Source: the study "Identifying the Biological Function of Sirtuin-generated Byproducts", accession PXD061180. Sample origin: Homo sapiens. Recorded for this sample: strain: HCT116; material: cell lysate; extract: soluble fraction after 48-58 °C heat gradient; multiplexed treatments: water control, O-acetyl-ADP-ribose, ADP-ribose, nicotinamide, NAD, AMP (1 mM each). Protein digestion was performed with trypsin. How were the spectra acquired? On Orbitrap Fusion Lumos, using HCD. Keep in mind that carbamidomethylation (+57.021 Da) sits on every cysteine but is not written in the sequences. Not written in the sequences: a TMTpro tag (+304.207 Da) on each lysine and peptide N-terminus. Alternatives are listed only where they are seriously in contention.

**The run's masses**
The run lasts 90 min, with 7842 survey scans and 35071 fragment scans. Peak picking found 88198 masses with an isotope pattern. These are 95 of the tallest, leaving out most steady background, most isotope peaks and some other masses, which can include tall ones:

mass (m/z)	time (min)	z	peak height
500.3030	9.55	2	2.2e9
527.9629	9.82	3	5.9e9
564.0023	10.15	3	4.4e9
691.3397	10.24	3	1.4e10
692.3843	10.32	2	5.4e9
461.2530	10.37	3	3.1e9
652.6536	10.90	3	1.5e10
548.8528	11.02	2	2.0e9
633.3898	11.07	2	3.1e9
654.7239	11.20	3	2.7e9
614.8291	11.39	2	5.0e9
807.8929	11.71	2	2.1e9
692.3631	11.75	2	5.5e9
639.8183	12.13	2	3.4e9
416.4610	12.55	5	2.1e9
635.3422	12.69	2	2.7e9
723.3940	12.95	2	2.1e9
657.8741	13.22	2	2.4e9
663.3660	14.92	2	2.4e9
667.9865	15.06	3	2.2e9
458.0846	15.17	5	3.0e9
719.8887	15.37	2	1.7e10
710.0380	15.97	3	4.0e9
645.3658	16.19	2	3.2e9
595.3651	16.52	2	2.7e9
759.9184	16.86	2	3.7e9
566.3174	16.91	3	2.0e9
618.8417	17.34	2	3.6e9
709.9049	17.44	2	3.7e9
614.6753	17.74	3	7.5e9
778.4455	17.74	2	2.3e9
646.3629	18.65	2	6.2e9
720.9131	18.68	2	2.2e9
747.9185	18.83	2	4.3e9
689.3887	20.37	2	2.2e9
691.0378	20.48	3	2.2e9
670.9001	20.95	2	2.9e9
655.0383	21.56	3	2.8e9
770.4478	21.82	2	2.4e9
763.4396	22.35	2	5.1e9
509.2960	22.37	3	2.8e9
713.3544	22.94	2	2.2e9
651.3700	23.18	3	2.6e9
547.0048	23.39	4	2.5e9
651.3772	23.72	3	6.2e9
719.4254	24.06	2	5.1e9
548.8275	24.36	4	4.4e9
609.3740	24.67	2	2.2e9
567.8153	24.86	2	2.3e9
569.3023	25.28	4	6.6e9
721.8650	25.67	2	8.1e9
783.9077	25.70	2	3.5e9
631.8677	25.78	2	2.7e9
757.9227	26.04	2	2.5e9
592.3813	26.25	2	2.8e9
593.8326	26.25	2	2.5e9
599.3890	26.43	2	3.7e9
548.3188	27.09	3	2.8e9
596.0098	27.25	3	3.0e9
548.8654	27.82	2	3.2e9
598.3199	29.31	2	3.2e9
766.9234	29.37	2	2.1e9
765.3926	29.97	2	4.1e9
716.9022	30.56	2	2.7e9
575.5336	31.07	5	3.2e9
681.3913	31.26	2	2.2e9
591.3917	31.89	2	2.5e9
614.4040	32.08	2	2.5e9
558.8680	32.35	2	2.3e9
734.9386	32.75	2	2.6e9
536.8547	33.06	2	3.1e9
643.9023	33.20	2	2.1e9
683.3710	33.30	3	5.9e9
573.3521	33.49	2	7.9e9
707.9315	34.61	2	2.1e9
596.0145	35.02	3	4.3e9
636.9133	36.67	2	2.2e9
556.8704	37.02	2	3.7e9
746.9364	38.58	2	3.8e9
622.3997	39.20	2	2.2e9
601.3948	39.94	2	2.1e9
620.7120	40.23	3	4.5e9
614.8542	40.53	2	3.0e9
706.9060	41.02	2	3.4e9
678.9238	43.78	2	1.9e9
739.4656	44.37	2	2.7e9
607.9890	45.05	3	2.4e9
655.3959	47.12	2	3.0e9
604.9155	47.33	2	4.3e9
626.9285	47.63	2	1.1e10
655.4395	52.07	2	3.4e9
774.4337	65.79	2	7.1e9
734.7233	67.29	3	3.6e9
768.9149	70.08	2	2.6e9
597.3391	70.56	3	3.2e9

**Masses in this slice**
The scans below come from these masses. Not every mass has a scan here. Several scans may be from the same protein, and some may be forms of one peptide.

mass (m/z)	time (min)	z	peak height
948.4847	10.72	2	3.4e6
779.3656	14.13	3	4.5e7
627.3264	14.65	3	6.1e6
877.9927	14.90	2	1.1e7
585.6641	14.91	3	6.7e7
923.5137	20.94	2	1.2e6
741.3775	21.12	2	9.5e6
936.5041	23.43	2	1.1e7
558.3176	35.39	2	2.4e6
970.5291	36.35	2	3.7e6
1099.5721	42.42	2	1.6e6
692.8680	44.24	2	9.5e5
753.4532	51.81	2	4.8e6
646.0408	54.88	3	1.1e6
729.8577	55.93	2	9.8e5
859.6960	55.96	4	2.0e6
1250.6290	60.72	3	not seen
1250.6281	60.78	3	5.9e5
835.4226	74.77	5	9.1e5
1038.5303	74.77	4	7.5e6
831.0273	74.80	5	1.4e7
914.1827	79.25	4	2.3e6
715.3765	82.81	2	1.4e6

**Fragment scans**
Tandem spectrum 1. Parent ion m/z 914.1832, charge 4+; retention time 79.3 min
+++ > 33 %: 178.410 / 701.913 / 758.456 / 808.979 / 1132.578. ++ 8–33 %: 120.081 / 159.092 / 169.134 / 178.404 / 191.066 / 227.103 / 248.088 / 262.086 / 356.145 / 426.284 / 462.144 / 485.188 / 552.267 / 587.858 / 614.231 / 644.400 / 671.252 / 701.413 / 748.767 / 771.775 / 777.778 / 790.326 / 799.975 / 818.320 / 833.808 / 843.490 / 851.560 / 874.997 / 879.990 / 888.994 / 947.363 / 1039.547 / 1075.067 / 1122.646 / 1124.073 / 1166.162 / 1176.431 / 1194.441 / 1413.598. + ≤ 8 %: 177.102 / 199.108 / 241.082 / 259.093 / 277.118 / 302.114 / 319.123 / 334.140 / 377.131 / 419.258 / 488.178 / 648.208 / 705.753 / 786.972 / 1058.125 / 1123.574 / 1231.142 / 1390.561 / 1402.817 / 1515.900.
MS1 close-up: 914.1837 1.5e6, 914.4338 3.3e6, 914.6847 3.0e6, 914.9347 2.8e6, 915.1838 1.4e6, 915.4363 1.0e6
Interpretation: NKPPEIDITCWDADPVPEEEEGFEGGD (99%)
Protein: Drebrin (DBN1, Q16643)
Ions assigned:
120.081,imm(F)
159.092,imm(W)
191.066,y2
199.108,int. PE-CO
227.103,int. PE
241.082,int. EE-H2O
248.088,y3
259.093,int. EE
262.086,int. TC
277.118,int. FE
302.114,int. WD
334.140,int. EGF
356.145,int. PEE
377.131,y4
419.258,b1
426.284,b2 2+
462.144,int. CWD
485.188,int. PEEE
488.178,int. WDAD
552.267,int. PPEID
587.858,b5 2+
614.231,int. PEEEE
644.400,b6 2+
671.252,int. PEEEEG
701.913,b7 2+
758.456,b8 2+
799.975,b9-H2O 2+
808.979,b9 2+
851.560,b2
879.990,b10-H2O 2+
888.994,b10 2+
1039.547,b12 2+
1075.067,b13 2+
1123.574,b14-H2O 2+
1124.073,b14-NH3 2+
1132.578,b14 2+
1176.431,y11-H2O
1194.441,y11
1390.561,y13
1402.817,b7
1515.900,b8

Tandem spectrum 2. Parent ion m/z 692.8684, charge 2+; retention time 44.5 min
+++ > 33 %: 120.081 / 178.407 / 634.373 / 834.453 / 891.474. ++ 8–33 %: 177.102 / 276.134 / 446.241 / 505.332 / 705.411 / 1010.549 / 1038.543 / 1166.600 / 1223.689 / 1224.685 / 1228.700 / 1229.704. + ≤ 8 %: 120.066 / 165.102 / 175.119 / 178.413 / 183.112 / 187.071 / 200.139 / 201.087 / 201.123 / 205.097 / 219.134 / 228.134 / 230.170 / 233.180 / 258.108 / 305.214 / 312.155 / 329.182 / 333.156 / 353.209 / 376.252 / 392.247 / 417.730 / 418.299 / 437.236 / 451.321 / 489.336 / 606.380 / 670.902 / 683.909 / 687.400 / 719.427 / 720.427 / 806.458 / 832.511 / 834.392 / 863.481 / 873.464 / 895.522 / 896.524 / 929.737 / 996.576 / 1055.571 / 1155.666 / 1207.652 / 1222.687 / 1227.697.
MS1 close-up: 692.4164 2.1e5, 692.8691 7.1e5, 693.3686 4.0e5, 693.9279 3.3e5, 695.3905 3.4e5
Interpretation: SLEAEGFQVT (99%)
Protein: Cysteine desulfurase (NFS1, Q9Y697)
Ions assigned:
120.066,y1
120.081,imm(F)
177.102,int. GF-CO
187.071,int. EG
200.139,int. QV-CO
201.087,int. EA
201.123,y2-H2O
205.097,int. GF
219.134,y2
228.134,int. QV
258.108,int. AEG
276.134,int. FQ
305.214,whole tag
329.182,y3-H2O
333.156,int. GFQ
392.247,b1
505.332,b2
606.380,a3
634.373,b3
687.400,b4-H2O
705.411,b4
806.458,a5
834.453,b5
863.481,a6
873.464,b6-H2O
891.474,b6
1010.549,a7
1038.543,b7
1166.600,b8

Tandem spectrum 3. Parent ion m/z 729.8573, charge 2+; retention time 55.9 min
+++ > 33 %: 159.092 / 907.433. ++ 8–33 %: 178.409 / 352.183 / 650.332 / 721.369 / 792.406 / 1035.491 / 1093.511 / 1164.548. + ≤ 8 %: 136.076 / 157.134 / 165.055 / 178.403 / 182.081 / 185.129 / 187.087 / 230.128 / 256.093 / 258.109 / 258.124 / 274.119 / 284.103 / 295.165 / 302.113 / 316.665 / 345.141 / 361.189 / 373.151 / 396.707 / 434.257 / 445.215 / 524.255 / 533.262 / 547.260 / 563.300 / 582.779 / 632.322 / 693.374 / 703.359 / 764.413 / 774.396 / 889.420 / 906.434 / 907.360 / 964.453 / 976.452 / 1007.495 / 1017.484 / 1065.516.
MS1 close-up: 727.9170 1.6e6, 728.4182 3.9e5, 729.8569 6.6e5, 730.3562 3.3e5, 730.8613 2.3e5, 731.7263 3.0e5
Interpretation: EESAADWALY (99%)
Protein: Drebrin (DBN1, Q16643)
Ions assigned:
136.076,imm(Y)
157.134,int. AL-CO
159.092,imm(W)
182.081,y1
185.129,int. AL
230.128,int. WA-CO
258.109,int. AAD
258.124,int. WA
274.119,int. DW-CO
295.165,y2
302.113,int. DW
345.141,int. SAAD
373.151,int. ADW
434.257,b1
563.300,b2
632.322,b3-H2O
650.332,b3
693.374,a4
703.359,b4-H2O
721.369,b4
764.413,a5
774.396,b5-H2O
792.406,b5
889.420,b6-H2O
907.433,b6
1065.516,a7
1093.511,b7
1164.548,b8

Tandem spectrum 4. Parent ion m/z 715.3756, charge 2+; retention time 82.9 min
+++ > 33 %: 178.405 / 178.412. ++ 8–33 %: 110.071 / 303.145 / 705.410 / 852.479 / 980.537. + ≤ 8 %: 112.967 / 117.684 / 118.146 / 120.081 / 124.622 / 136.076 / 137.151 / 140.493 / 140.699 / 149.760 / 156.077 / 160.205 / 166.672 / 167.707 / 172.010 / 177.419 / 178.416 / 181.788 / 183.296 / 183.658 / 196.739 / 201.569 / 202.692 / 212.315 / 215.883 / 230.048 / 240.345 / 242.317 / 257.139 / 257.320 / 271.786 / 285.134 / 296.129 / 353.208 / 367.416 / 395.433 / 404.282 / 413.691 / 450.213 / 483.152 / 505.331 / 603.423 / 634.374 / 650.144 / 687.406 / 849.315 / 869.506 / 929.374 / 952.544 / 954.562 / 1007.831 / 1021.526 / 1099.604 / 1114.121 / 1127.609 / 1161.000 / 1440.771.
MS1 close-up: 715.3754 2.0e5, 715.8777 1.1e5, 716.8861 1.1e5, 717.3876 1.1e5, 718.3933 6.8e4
Interpretation: VTEAFQFHF (99%)
Protein: D-3-phosphoglycerate dehydrogenase (PHGDH, O43175)
Ions assigned:
110.071,imm(H)
120.081,imm(F)
285.134,y2-H2O
303.145,y2
404.282,b1
450.213,y3
505.331,b2
634.374,b3
687.406,b4-H2O
705.410,b4
852.479,b5
952.544,a6
980.537,b6
1099.604,a7
1127.609,b7

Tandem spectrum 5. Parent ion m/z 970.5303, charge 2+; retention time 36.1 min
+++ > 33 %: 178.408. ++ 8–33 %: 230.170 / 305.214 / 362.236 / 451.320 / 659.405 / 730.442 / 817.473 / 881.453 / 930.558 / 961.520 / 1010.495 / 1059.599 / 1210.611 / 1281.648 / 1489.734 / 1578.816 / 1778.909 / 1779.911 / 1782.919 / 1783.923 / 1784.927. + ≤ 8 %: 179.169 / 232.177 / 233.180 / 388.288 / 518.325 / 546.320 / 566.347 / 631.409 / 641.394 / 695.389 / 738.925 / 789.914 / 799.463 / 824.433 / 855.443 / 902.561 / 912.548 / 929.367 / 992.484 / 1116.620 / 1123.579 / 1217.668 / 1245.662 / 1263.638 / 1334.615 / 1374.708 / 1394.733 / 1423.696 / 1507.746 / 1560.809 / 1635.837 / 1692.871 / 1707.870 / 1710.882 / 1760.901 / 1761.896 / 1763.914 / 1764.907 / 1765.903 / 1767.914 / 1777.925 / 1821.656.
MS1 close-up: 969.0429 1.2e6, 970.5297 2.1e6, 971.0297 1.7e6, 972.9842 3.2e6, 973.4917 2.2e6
Interpretation: GPSLASLEGEEDK (99%)
Protein: A-kinase anchor protein 1, mitochondrial (AKAP1, Q92667)
Ions assigned:
305.214,whole tag
362.236,b1
451.320,y1
518.325,a3
546.320,b3
566.347,y2
631.409,a4
641.394,b4-H2O
659.405,b4
695.389,y3
730.442,b5
789.914,y12 2+
799.463,b6-H2O
817.473,b6
824.433,y4
881.453,y5
902.561,a7
912.548,b7-H2O
930.558,b7
961.520,prec-H2O 2+
992.484,y6-H2O
1010.495,y6
1059.599,b8
1116.620,b9
1123.579,y7
1210.611,y8
1217.668,a10
1245.662,b10
1263.638,y9-H2O
1281.648,y9
1374.708,b11
1394.733,y10
1489.734,b12
1560.809,y12-H2O
1578.816,y12

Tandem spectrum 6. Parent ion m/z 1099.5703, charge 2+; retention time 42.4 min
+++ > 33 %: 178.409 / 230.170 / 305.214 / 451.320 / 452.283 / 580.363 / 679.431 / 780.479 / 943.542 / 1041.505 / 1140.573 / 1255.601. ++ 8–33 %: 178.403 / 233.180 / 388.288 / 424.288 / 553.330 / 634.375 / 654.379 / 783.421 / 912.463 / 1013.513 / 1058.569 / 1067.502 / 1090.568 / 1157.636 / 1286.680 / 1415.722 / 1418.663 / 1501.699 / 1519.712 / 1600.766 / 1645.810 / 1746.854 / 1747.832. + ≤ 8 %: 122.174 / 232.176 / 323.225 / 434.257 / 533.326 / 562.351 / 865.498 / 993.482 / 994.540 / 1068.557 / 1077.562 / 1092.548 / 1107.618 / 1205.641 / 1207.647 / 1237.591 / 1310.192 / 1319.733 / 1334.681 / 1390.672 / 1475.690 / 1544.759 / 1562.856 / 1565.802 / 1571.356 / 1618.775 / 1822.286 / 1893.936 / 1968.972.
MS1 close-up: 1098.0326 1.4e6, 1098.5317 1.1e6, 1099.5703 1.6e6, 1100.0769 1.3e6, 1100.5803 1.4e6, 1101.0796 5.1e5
Interpretation: FTTEEEVDYTVEK (99%)
Protein: Cysteine desulfurase (NFS1, Q9Y697)
Ions assigned:
305.214,whole tag
424.288,a1
451.320,y1
452.283,b1
553.330,b2
562.351,y2-H2O
580.363,y2
654.379,b3
679.431,y3
780.479,y4
783.421,b4
912.463,b5
943.542,y5
1013.513,a6
1041.505,b6
1058.569,y6
1090.568,prec-H2O 2+
1140.573,b7
1157.636,y7
1237.591,b8-H2O
1255.601,b8
1286.680,y8
1390.672,a9
1415.722,y9
1418.663,b9
1501.699,b10-H2O
1519.712,b10
1544.759,y10
1600.766,b11-H2O
1618.775,b11
1645.810,y11
1746.854,y12
1747.832,b12

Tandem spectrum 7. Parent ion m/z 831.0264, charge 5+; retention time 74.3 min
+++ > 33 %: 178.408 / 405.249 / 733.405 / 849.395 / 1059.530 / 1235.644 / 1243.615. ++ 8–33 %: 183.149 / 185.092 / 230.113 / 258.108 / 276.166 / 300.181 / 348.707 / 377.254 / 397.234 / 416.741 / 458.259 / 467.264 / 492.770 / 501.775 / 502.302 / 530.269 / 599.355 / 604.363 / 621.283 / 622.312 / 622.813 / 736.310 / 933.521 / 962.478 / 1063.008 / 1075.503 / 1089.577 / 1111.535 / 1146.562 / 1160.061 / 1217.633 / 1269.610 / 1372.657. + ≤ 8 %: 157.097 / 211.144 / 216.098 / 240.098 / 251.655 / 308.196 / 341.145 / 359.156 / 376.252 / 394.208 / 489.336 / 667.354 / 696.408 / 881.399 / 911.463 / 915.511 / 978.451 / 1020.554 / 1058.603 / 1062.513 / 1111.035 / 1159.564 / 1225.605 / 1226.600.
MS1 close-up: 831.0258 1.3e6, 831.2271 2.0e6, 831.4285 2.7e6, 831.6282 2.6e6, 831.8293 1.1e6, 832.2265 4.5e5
Interpretation: ALDEVTSSQPPPLPPPPPPAQETQEPSPILDSEETR (99%)
Protein: Drebrin (DBN1, Q16643)
Ions assigned:
157.097,int. PS-CO
183.149,int. PL-CO
185.092,int. PS
211.144,int. PL
216.098,int. SQ
230.113,int. TQ
240.098,int. QE-H2O
258.108,int. QE
276.166,y2
308.196,int. PPL
341.145,int. QET-H2O
359.156,int. QET
376.252,b1
394.208,int. PPAQ
405.249,int. PPPL
489.336,b2
502.302,int. PPPLP
530.269,y9 2+
599.355,int. PPPLPP
604.363,b3
621.283,y5
622.312,y11 2+
622.813,y11 2+ isotope
733.405,b4
736.310,y6
849.395,y7
915.511,b6-H2O
933.521,b6
962.478,y8
1020.554,b7
1059.530,y9
1062.513,y19 2+
1063.008,y19 2+ isotope
1089.577,b8-H2O
1111.035,y20 2+
1146.562,y10
1159.564,y21 2+
1160.061,y21 2+ isotope
1217.633,b9-H2O
1225.605,y11-H2O
1226.600,y11-NH3
1235.644,b9
1243.615,y11
1372.657,y12

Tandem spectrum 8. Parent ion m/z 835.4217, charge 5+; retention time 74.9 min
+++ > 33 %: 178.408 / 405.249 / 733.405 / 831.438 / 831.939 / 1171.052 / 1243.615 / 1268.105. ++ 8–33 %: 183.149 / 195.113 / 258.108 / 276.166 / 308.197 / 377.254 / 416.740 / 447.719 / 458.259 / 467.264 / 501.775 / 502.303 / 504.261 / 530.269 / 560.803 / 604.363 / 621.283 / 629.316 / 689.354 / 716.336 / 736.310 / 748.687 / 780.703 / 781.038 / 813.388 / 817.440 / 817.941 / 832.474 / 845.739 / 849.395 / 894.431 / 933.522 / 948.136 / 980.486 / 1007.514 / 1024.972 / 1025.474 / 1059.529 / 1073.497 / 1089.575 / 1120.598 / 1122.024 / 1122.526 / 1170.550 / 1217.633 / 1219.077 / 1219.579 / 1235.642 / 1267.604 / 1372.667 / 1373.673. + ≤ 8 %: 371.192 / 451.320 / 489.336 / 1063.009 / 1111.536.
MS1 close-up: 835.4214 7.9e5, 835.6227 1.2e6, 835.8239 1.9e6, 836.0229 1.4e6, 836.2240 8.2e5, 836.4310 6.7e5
Compared with scan 7, this peptide measures about 21.98 Da heavier. The peaks in common include that scan's y2, y5, y6, y7, y9, y9 2+, y11 and y12. Moved by the same mass, divided by the ion's charge: scan 7's y19 2+ to 1073.497, y20 2+ to 1122.024, y21 2+ to 1170.550.
Interpretation: ALDEVTSSQPPPLPPPPPPAQETQEPSPILDSEETR and a sodium ion in place of a proton (+21.982 Da), position not fixed by the fragments (90%)
Protein: Drebrin (DBN1, Q16643)
Ions assigned:
276.166,y2
308.197,int. PPL
405.249,int. PPPL
489.336,b2
502.303,int. PPPLP
530.269,y9 2+
604.363,b3
621.283,y5
733.405,b4
736.310,y6
832.474,b5
849.395,y7
933.522,b6
1024.972,y18 2+
1025.474,y18 2+ isotope
1059.529,y9
1073.497,y19 2+
1089.575,b8-H2O
1122.024,y20 2+
1122.526,y20 2+ isotope
1170.550,y21 2+
1171.052,y21 2+ isotope
1217.633,b9-H2O
1219.077,y22 2+
1219.579,y22 2+ isotope
1235.642,b9
1243.615,y11
1267.604,y23 2+
1268.105,y23 2+ isotope
1372.667,y12

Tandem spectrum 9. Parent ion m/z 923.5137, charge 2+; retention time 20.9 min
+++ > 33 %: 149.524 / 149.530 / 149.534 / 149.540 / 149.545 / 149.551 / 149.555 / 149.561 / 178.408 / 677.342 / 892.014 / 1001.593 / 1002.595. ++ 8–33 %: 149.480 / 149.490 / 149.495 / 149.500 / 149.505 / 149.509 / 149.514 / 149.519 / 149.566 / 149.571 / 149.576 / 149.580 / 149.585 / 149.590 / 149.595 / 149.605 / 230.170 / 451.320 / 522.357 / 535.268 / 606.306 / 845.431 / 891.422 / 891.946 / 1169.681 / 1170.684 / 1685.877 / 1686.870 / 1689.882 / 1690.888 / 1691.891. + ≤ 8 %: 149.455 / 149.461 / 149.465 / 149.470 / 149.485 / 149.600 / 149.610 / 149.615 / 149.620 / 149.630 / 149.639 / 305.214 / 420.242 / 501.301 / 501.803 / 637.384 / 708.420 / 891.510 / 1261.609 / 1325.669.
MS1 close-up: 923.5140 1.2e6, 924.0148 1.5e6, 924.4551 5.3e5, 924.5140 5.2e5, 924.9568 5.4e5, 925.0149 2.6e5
Interpretation: DDAAPAPPVADAK (99%)
Protein: A-kinase anchor protein 1, mitochondrial (AKAP1, Q92667)
Ions assigned:
305.214,whole tag
420.242,b1
451.320,y1
501.301,y7 2+
501.803,y7 2+ isotope
522.357,y2
535.268,b2
606.306,b3
637.384,y3
677.342,b4
708.420,y4
845.431,b6
1001.593,y7
1002.595,y7 isotope
1169.681,y9

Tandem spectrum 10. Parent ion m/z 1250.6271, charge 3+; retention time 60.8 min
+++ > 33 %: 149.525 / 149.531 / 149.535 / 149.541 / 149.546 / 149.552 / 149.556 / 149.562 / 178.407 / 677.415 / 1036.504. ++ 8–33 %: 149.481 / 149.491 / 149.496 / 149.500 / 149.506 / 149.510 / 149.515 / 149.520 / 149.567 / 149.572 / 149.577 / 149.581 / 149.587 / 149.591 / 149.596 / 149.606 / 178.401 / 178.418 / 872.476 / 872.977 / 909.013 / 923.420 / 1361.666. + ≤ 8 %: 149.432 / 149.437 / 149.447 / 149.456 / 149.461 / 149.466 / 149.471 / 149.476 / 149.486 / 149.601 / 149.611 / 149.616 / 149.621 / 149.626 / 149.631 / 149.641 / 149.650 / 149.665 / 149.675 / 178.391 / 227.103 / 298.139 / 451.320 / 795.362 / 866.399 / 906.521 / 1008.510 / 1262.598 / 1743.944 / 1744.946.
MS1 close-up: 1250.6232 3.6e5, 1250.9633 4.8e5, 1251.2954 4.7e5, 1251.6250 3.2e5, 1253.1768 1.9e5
Interpretation: SCDGAAGLPEVPAESSSSPPGSEVASLTQPEK (90%)
Protein: KN motif and ankyrin repeat domain-containing protein 2 (KANK2, Q63ZY3)
Ions assigned:
451.320,y1
677.415,y3
795.362,b5
866.399,b6
872.476,y14 2+
872.977,y14 2+ isotope
906.521,y5
923.420,b7
1008.510,a8
1036.504,b8
1262.598,b10
1361.666,b11
1743.944,y14
1744.946,y14 isotope

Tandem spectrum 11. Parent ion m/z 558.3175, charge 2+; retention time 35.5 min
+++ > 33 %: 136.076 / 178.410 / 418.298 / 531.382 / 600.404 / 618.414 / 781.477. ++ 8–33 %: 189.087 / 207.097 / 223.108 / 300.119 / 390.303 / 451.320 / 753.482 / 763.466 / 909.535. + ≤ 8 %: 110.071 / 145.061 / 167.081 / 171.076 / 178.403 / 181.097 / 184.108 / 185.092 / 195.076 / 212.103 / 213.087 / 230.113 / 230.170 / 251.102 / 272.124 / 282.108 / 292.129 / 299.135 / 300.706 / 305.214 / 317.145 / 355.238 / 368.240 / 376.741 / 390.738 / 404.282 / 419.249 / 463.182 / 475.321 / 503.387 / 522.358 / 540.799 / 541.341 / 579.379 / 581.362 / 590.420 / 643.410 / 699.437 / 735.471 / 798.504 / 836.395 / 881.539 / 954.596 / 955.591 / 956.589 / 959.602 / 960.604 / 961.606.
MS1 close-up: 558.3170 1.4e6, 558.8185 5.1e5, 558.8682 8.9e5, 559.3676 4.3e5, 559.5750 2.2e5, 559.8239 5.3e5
Interpretation: LLSYQTS (90%)
Protein: D-3-phosphoglycerate dehydrogenase (PHGDH, O43175)
Ions assigned:
136.076,imm(Y)
189.087,y2-H2O
207.097,y2
212.103,int. QT-H2O
223.108,int. SY-CO
230.113,int. QT
251.102,int. SY
292.129,int. YQ
305.214,whole tag
317.145,y3-H2O
390.303,a1
418.298,b1
503.387,a2
531.382,b2
590.420,a3
600.404,b3-H2O
618.414,b3
753.482,a4
763.466,b4-H2O
781.477,b4
881.539,a5
909.535,b5

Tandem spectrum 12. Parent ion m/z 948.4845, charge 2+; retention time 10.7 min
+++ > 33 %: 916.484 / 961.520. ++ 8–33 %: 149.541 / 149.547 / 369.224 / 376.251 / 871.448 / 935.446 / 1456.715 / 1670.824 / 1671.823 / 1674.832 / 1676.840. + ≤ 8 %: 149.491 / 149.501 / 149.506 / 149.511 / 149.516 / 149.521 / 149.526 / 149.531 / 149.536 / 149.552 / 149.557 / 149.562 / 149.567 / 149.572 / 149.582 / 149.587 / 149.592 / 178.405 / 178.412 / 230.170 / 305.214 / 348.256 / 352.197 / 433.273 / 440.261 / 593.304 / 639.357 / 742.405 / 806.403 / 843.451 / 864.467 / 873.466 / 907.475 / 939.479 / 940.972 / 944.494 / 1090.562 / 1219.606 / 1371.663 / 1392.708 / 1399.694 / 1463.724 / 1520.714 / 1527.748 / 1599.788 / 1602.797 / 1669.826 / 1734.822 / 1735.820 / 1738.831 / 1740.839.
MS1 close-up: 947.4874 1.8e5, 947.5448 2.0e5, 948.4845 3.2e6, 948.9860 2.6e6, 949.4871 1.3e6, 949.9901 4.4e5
Interpretation: AGPM[Oxidation]EEPPQAQAPPR (98%)
Protein: Drebrin (DBN1, Q16643)
Ions assigned:
305.214,whole tag
348.256,a1
352.197,y3-NH3
369.224,y3
376.251,b1
433.273,b2
440.261,y4
593.304,int. PPQAQA
639.357,y6
742.405,b5-CH4SO
806.403,b5
864.467,y8
871.448,b6-CH4SO
916.484,prec-CH4SO 2+
935.446,b6
939.479,prec-H2O 2+
944.494,y9-NH3
961.520,y9
1090.562,y10
1219.606,y11
1392.708,b11-CH4SO
1399.694,y13-CH4SO
1456.715,b11
1520.714,y14
1527.748,b12

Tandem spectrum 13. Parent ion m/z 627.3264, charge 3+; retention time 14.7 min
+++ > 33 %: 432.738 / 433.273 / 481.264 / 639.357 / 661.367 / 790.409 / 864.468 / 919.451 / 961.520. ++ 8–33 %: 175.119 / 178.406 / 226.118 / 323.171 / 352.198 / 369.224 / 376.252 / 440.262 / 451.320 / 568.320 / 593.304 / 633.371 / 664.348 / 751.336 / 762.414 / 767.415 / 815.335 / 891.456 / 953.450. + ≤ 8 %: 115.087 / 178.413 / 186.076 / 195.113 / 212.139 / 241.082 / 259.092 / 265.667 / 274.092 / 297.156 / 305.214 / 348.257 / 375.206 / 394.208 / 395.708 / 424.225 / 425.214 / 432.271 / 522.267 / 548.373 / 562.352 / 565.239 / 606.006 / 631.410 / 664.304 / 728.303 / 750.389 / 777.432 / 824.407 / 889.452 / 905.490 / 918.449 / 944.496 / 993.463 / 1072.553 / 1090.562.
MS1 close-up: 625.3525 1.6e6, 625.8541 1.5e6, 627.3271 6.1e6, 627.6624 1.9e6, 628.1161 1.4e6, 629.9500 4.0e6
Relative to scan 12, this peptide measures about 16.00 Da lighter. The peaks in common include scan 12's b1, b2, y3, y4, y6, y8, y9 and y10. Moved by the same mass: that scan's b5 to 790.409, b6 to 919.451.
Interpretation: AGPMEEPPQAQAPPR (99%)
Protein: Drebrin (DBN1, Q16643)
Ions assigned:
175.119,y1
195.113,int. PP
226.118,int. PQ
241.082,int. EE-H2O
259.092,int. EE
297.156,int. PQA
305.214,whole tag
323.171,int. PPQ
348.257,a1
352.198,y3-NH3
369.224,y3
376.252,b1
394.208,int. PPQA
424.225,y8-NH3 2+
425.214,int. PQAQ
432.738,y8 2+
433.273,b2
440.262,y4
481.264,y9 2+
522.267,int. PPQAQ
568.320,y5
593.304,int. PPQAQA
633.371,a4
639.357,y6
661.367,b4
750.389,y7-NH3
762.414,a5
767.415,y7
790.409,b5
864.468,y8
891.456,a6
919.451,b6
944.496,y9-NH3
961.520,y9
1072.553,y10-H2O
1090.562,y10

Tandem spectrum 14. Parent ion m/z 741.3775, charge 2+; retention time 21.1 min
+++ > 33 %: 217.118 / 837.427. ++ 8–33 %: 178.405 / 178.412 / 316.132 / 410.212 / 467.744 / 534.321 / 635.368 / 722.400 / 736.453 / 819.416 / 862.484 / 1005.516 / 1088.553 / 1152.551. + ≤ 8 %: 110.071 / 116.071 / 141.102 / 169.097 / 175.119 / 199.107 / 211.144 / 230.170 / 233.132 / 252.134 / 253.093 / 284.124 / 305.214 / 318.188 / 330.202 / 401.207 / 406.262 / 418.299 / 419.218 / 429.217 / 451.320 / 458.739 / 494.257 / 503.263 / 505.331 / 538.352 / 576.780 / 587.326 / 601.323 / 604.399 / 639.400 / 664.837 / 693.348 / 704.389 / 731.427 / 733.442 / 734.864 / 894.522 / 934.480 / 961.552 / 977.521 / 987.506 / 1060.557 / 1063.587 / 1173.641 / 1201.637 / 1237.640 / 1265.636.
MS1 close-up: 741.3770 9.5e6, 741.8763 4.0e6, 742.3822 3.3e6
Interpretation: TQTSDPAM[Oxidation]LPT (99%)
Protein: D-3-phosphoglycerate dehydrogenase (PHGDH, O43175)
Ions assigned:
141.102,int. PA-CO
169.097,int. PA
199.107,y2-H2O
211.144,int. LP
217.118,y2
284.124,int. DPA
305.214,whole tag
316.132,int. PAM[Oxidation]
330.202,y3
406.262,b1
429.217,int. PAM[Oxidation]L
534.321,b2
635.368,b3
704.389,b4-H2O
722.400,b4
819.416,b5-H2O
837.427,b5
934.480,b6
977.521,a7
987.506,b7-H2O
1005.516,b7
1088.553,b8-CH4SO
1152.551,b8
1201.637,b9-CH4SO
1237.640,a9
1265.636,b9

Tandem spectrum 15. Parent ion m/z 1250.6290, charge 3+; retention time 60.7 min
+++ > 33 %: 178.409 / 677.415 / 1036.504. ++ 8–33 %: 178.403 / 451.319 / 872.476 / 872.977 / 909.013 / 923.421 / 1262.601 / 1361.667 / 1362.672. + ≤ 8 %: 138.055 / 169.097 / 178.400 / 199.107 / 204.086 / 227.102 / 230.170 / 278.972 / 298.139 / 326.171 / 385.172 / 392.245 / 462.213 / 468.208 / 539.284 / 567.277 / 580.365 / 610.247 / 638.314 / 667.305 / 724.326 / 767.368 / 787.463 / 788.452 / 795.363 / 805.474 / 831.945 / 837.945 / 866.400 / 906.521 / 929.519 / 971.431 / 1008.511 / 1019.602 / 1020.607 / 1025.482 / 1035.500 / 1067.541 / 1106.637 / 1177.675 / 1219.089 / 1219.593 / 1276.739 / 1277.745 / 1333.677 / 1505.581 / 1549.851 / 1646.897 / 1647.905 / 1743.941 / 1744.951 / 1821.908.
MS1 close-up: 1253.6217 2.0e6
The same precursor as scan 10 and at about the same time. Recurring here: that scan's b8, b10, b11, y1, y3, y5, y14 and y14 2+.
Interpretation: SCDGAAGLPEVPAESSSSPPGSEVASLTQPEK (99%)
Protein: KN motif and ankyrin repeat domain-containing protein 2 (KANK2, Q63ZY3)
Ions assigned:
169.097,int. PA
199.107,int. PE-CO
227.102,int. PE
298.139,int. PAE
326.171,int. PEV
385.172,int. PAES
392.245,b1
451.319,y1
468.208,int. PPGSE
567.277,int. PPGSEV
580.365,y2
667.305,b3
677.415,y3
724.326,b4
767.368,a5
787.463,y4-H2O
788.452,y4-NH3
795.363,b5
805.474,y4
866.400,b6
872.476,y14 2+
872.977,y14 2+ isotope
906.521,y5
923.421,b7
1008.511,a8
1019.602,y6
1020.607,y6 isotope
1036.504,b8
1106.637,y7
1177.675,y8
1262.601,b10
1276.739,y9
1277.745,y9 isotope
1333.677,a11
1361.667,b11
1362.672,b11 isotope
1549.851,y12
1646.897,y13
1647.905,y13 isotope
1743.941,y14
1744.951,y14 isotope

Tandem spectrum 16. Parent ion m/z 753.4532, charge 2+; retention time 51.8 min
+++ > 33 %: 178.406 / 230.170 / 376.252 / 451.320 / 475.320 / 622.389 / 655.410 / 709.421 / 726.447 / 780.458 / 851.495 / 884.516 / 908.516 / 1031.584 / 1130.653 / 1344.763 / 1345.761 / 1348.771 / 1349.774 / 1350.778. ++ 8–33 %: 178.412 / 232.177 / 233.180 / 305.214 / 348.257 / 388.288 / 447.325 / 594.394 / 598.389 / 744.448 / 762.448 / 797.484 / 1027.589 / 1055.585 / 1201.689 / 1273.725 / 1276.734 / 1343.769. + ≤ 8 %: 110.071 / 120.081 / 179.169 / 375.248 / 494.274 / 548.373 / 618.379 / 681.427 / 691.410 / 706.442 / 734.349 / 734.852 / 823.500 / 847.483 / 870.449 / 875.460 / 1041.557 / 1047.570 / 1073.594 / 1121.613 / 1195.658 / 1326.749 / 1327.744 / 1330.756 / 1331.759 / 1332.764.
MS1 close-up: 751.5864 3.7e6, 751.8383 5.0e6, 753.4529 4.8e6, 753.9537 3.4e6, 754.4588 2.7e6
Interpretation: AVFSAAGFK (99%)
Protein: Aspartate aminotransferase, cytoplasmic (GOT1, P17174)
Ions assigned:
120.081,imm(F)
305.214,whole tag
348.257,a1
376.252,b1
447.325,a2
451.320,y1
475.320,b2
594.394,a3
598.389,y2
622.389,b3
655.410,y3
681.427,a4
691.410,b4-H2O
709.421,b4
726.447,y4
744.448,prec-H2O 2+
762.448,b5-H2O
780.458,b5
797.484,y5
823.500,a6
851.495,b6
884.516,y6
908.516,b7
1027.589,a8
1031.584,y7
1055.585,b8
1130.653,y8

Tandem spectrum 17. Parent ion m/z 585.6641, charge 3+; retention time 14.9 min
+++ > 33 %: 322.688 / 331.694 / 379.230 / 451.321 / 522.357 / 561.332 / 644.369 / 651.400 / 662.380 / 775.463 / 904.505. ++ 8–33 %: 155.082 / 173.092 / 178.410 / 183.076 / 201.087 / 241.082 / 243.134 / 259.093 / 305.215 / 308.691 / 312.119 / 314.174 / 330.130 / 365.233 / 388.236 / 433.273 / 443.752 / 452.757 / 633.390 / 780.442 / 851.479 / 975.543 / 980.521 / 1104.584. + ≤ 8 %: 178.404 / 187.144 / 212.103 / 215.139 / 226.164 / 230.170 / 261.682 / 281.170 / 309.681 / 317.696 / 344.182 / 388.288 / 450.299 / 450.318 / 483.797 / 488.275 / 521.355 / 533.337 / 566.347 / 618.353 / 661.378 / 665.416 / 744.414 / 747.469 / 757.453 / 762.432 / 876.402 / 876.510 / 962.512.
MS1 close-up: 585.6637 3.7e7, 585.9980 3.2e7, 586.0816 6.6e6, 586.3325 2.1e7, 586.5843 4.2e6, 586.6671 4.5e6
Interpretation: QQTLEAEEAK (99%)
Protein: Drebrin (DBN1, Q16643)
Ions assigned:
173.092,int. EA-CO
183.076,int. EA-H2O
187.144,int. TL-CO
201.087,int. EA
215.139,int. TL
226.164,y1 2+
241.082,int. EE-H2O
243.134,int. LE
259.093,int. EE
261.682,y2 2+
305.215,whole tag
312.119,int. EAE-H2O
330.130,int. EAE
344.182,int. TLE
433.273,b1
451.321,y1
522.357,y2
533.337,a2
561.332,b2
633.390,y3-H2O
644.369,b3-H2O
651.400,y3
662.380,b3
747.469,a4
757.453,b4-H2O
762.432,y4-H2O
775.463,b4
780.442,y4
851.479,y5
876.510,a5
904.505,b5
962.512,y6-H2O
975.543,b6
980.521,y6
1104.584,b7

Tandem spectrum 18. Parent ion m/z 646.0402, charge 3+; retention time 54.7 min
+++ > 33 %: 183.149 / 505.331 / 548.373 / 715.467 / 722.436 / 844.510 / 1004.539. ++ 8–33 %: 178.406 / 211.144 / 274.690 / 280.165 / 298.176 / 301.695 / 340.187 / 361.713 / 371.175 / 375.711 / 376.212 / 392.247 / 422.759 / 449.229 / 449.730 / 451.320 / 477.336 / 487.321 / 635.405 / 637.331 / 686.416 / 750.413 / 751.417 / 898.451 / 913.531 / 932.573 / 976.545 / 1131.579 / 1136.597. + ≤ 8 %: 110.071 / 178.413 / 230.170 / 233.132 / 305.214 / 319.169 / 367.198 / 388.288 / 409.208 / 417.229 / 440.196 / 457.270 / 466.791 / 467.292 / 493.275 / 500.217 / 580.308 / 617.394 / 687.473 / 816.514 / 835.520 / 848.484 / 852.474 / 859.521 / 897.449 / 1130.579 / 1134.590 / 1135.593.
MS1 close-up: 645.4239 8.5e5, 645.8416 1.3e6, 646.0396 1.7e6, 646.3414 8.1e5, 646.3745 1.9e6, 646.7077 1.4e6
Interpretation: SIPLECPLSSPK (99%)
Protein: A-kinase anchor protein 1, mitochondrial (AKAP1, Q92667)
Ions assigned:
183.149,int. IP-CO
211.144,int. IP
274.690,y2 2+
280.165,int. PLS-H2O
298.176,int. PLS
305.214,whole tag
340.187,int. PLE
371.175,int. CPL
392.247,b1
451.320,y1
466.791,y6 2+
467.292,y6 2+ isotope
477.336,a2
487.321,b2-H2O
500.217,int. PLEC
505.331,b2
548.373,y2
617.394,y3-H2O
635.405,y3
687.473,a4
715.467,b4
722.436,y4
816.514,a5
835.520,y5
844.510,b5
932.573,y6
976.545,a6
1004.539,b6

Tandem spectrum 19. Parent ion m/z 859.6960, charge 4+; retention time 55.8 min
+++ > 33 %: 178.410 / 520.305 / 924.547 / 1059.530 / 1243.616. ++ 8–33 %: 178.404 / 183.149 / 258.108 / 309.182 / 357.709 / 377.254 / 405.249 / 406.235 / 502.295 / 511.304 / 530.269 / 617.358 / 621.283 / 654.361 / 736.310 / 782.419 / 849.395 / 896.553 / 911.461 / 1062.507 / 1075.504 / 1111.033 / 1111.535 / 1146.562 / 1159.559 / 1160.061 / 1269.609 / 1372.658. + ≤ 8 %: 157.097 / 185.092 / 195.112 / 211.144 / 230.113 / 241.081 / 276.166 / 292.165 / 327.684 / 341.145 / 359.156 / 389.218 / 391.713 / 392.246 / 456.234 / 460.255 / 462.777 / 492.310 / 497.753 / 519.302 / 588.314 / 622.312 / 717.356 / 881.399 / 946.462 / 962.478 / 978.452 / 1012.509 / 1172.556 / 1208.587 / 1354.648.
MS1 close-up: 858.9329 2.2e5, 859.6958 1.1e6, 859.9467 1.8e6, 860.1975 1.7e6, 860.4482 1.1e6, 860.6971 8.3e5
Against scan 7, the neutral mass is about 715.34 Da lighter. The peaks in common include scan 7's y9 2+, y10, y11, y11 2+, y12, y19 2+, y20 2+ and y21 2+. Moved by the same mass: that scan's b9 to 520.305 (b2 here).
Interpretation: SQPPPLPPPPPPAQETQEPSPILDSEETR (99%)
Protein: Drebrin (DBN1, Q16643)
Ions assigned:
157.097,int. PS-CO
183.149,int. PL-CO
185.092,int. PS
195.112,int. PP
211.144,int. PL
230.113,int. TQ
258.108,int. QE
276.166,y2
292.165,int. PPP
341.145,int. QET-H2O
359.156,int. QET
389.218,int. PPPP
392.246,b1
405.249,int. PPPL
460.255,int. PPPPA
492.310,a2
502.295,b2-H2O
520.305,b2
530.269,y9 2+
588.314,int. PPPPAQ
617.358,b3
621.283,y5
622.312,y11 2+
736.310,y6
849.395,y7
896.553,a6
924.547,b6
962.478,y8
1059.530,y9
1062.507,y19 2+
1111.033,y20 2+
1111.535,y20 2+ isotope
1146.562,y10
1159.559,y21 2+
1160.061,y21 2+ isotope
1243.616,y11
1354.648,y12-H2O
1372.658,y12

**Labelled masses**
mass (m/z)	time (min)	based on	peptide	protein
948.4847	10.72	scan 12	AGPM[Oxidation]EEPPQAQAPPR	DBN1
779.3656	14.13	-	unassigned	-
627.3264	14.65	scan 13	AGPMEEPPQAQAPPR	DBN1
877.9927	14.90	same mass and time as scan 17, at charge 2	QQTLEAEEAK	DBN1
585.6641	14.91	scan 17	QQTLEAEEAK	DBN1
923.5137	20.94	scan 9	DDAAPAPPVADAK	AKAP1
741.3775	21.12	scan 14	TQTSDPAM[Oxidation]LPT	PHGDH
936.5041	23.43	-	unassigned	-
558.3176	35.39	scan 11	LLSYQTS	PHGDH
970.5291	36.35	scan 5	GPSLASLEGEEDK	AKAP1
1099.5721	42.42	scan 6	FTTEEEVDYTVEK	NFS1
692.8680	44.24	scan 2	SLEAEGFQVT	NFS1
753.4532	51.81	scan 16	AVFSAAGFK	GOT1
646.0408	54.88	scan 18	SIPLECPLSSPK	AKAP1
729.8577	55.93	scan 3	EESAADWALY	DBN1
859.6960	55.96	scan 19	SQPPPLPPPPPPAQETQEPSPILDSEETR	DBN1
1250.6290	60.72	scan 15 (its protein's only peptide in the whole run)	SCDGAAGLPEVPAESSSSPPGSEVASLTQPEK	KANK2 (rests on one peptide)
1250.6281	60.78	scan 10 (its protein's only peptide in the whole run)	SCDGAAGLPEVPAESSSSPPGSEVASLTQPEK	KANK2 (rests on one peptide)
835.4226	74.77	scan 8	ALDEVTSSQPPPLPPPPPPAQETQEPSPILDSEETR, carrying a sodium ion in place of a proton (+21.982 Da) at an undetermined site	DBN1
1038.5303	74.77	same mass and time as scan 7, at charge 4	ALDEVTSSQPPPLPPPPPPAQETQEPSPILDSEETR	DBN1
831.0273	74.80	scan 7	ALDEVTSSQPPPLPPPPPPAQETQEPSPILDSEETR	DBN1
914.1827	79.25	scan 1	NKPPEIDITCWDADPVPEEEEGFEGGD	DBN1
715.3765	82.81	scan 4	VTEAFQFHF	PHGDH

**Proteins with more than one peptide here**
- Scans 1, 3, 7, 8, 12, 13, 17 and 19: 6 peptides of Drebrin (DBN1, Q16643). These scans cover residues 23-32, 239-248, 355-390, 398-412 and 623-649 of its 649 residues.
- Scans 2 and 6: 2 peptides of Cysteine desulfurase (NFS1, Q9Y697). These scans cover residues 165-174 and 413-425 of its 457 residues.
- Scans 4, 11 and 14: 3 peptides of D-3-phosphoglycerate dehydrogenase (PHGDH, O43175). These scans cover residues 470-480, 492-498 and 525-533 of its 533 residues.
- Scans 5, 9 and 18: 3 peptides of A-kinase anchor protein 1, mitochondrial (AKAP1, Q92667). These scans cover residues 142-153, 233-245 and 282-294 of its 903 residues.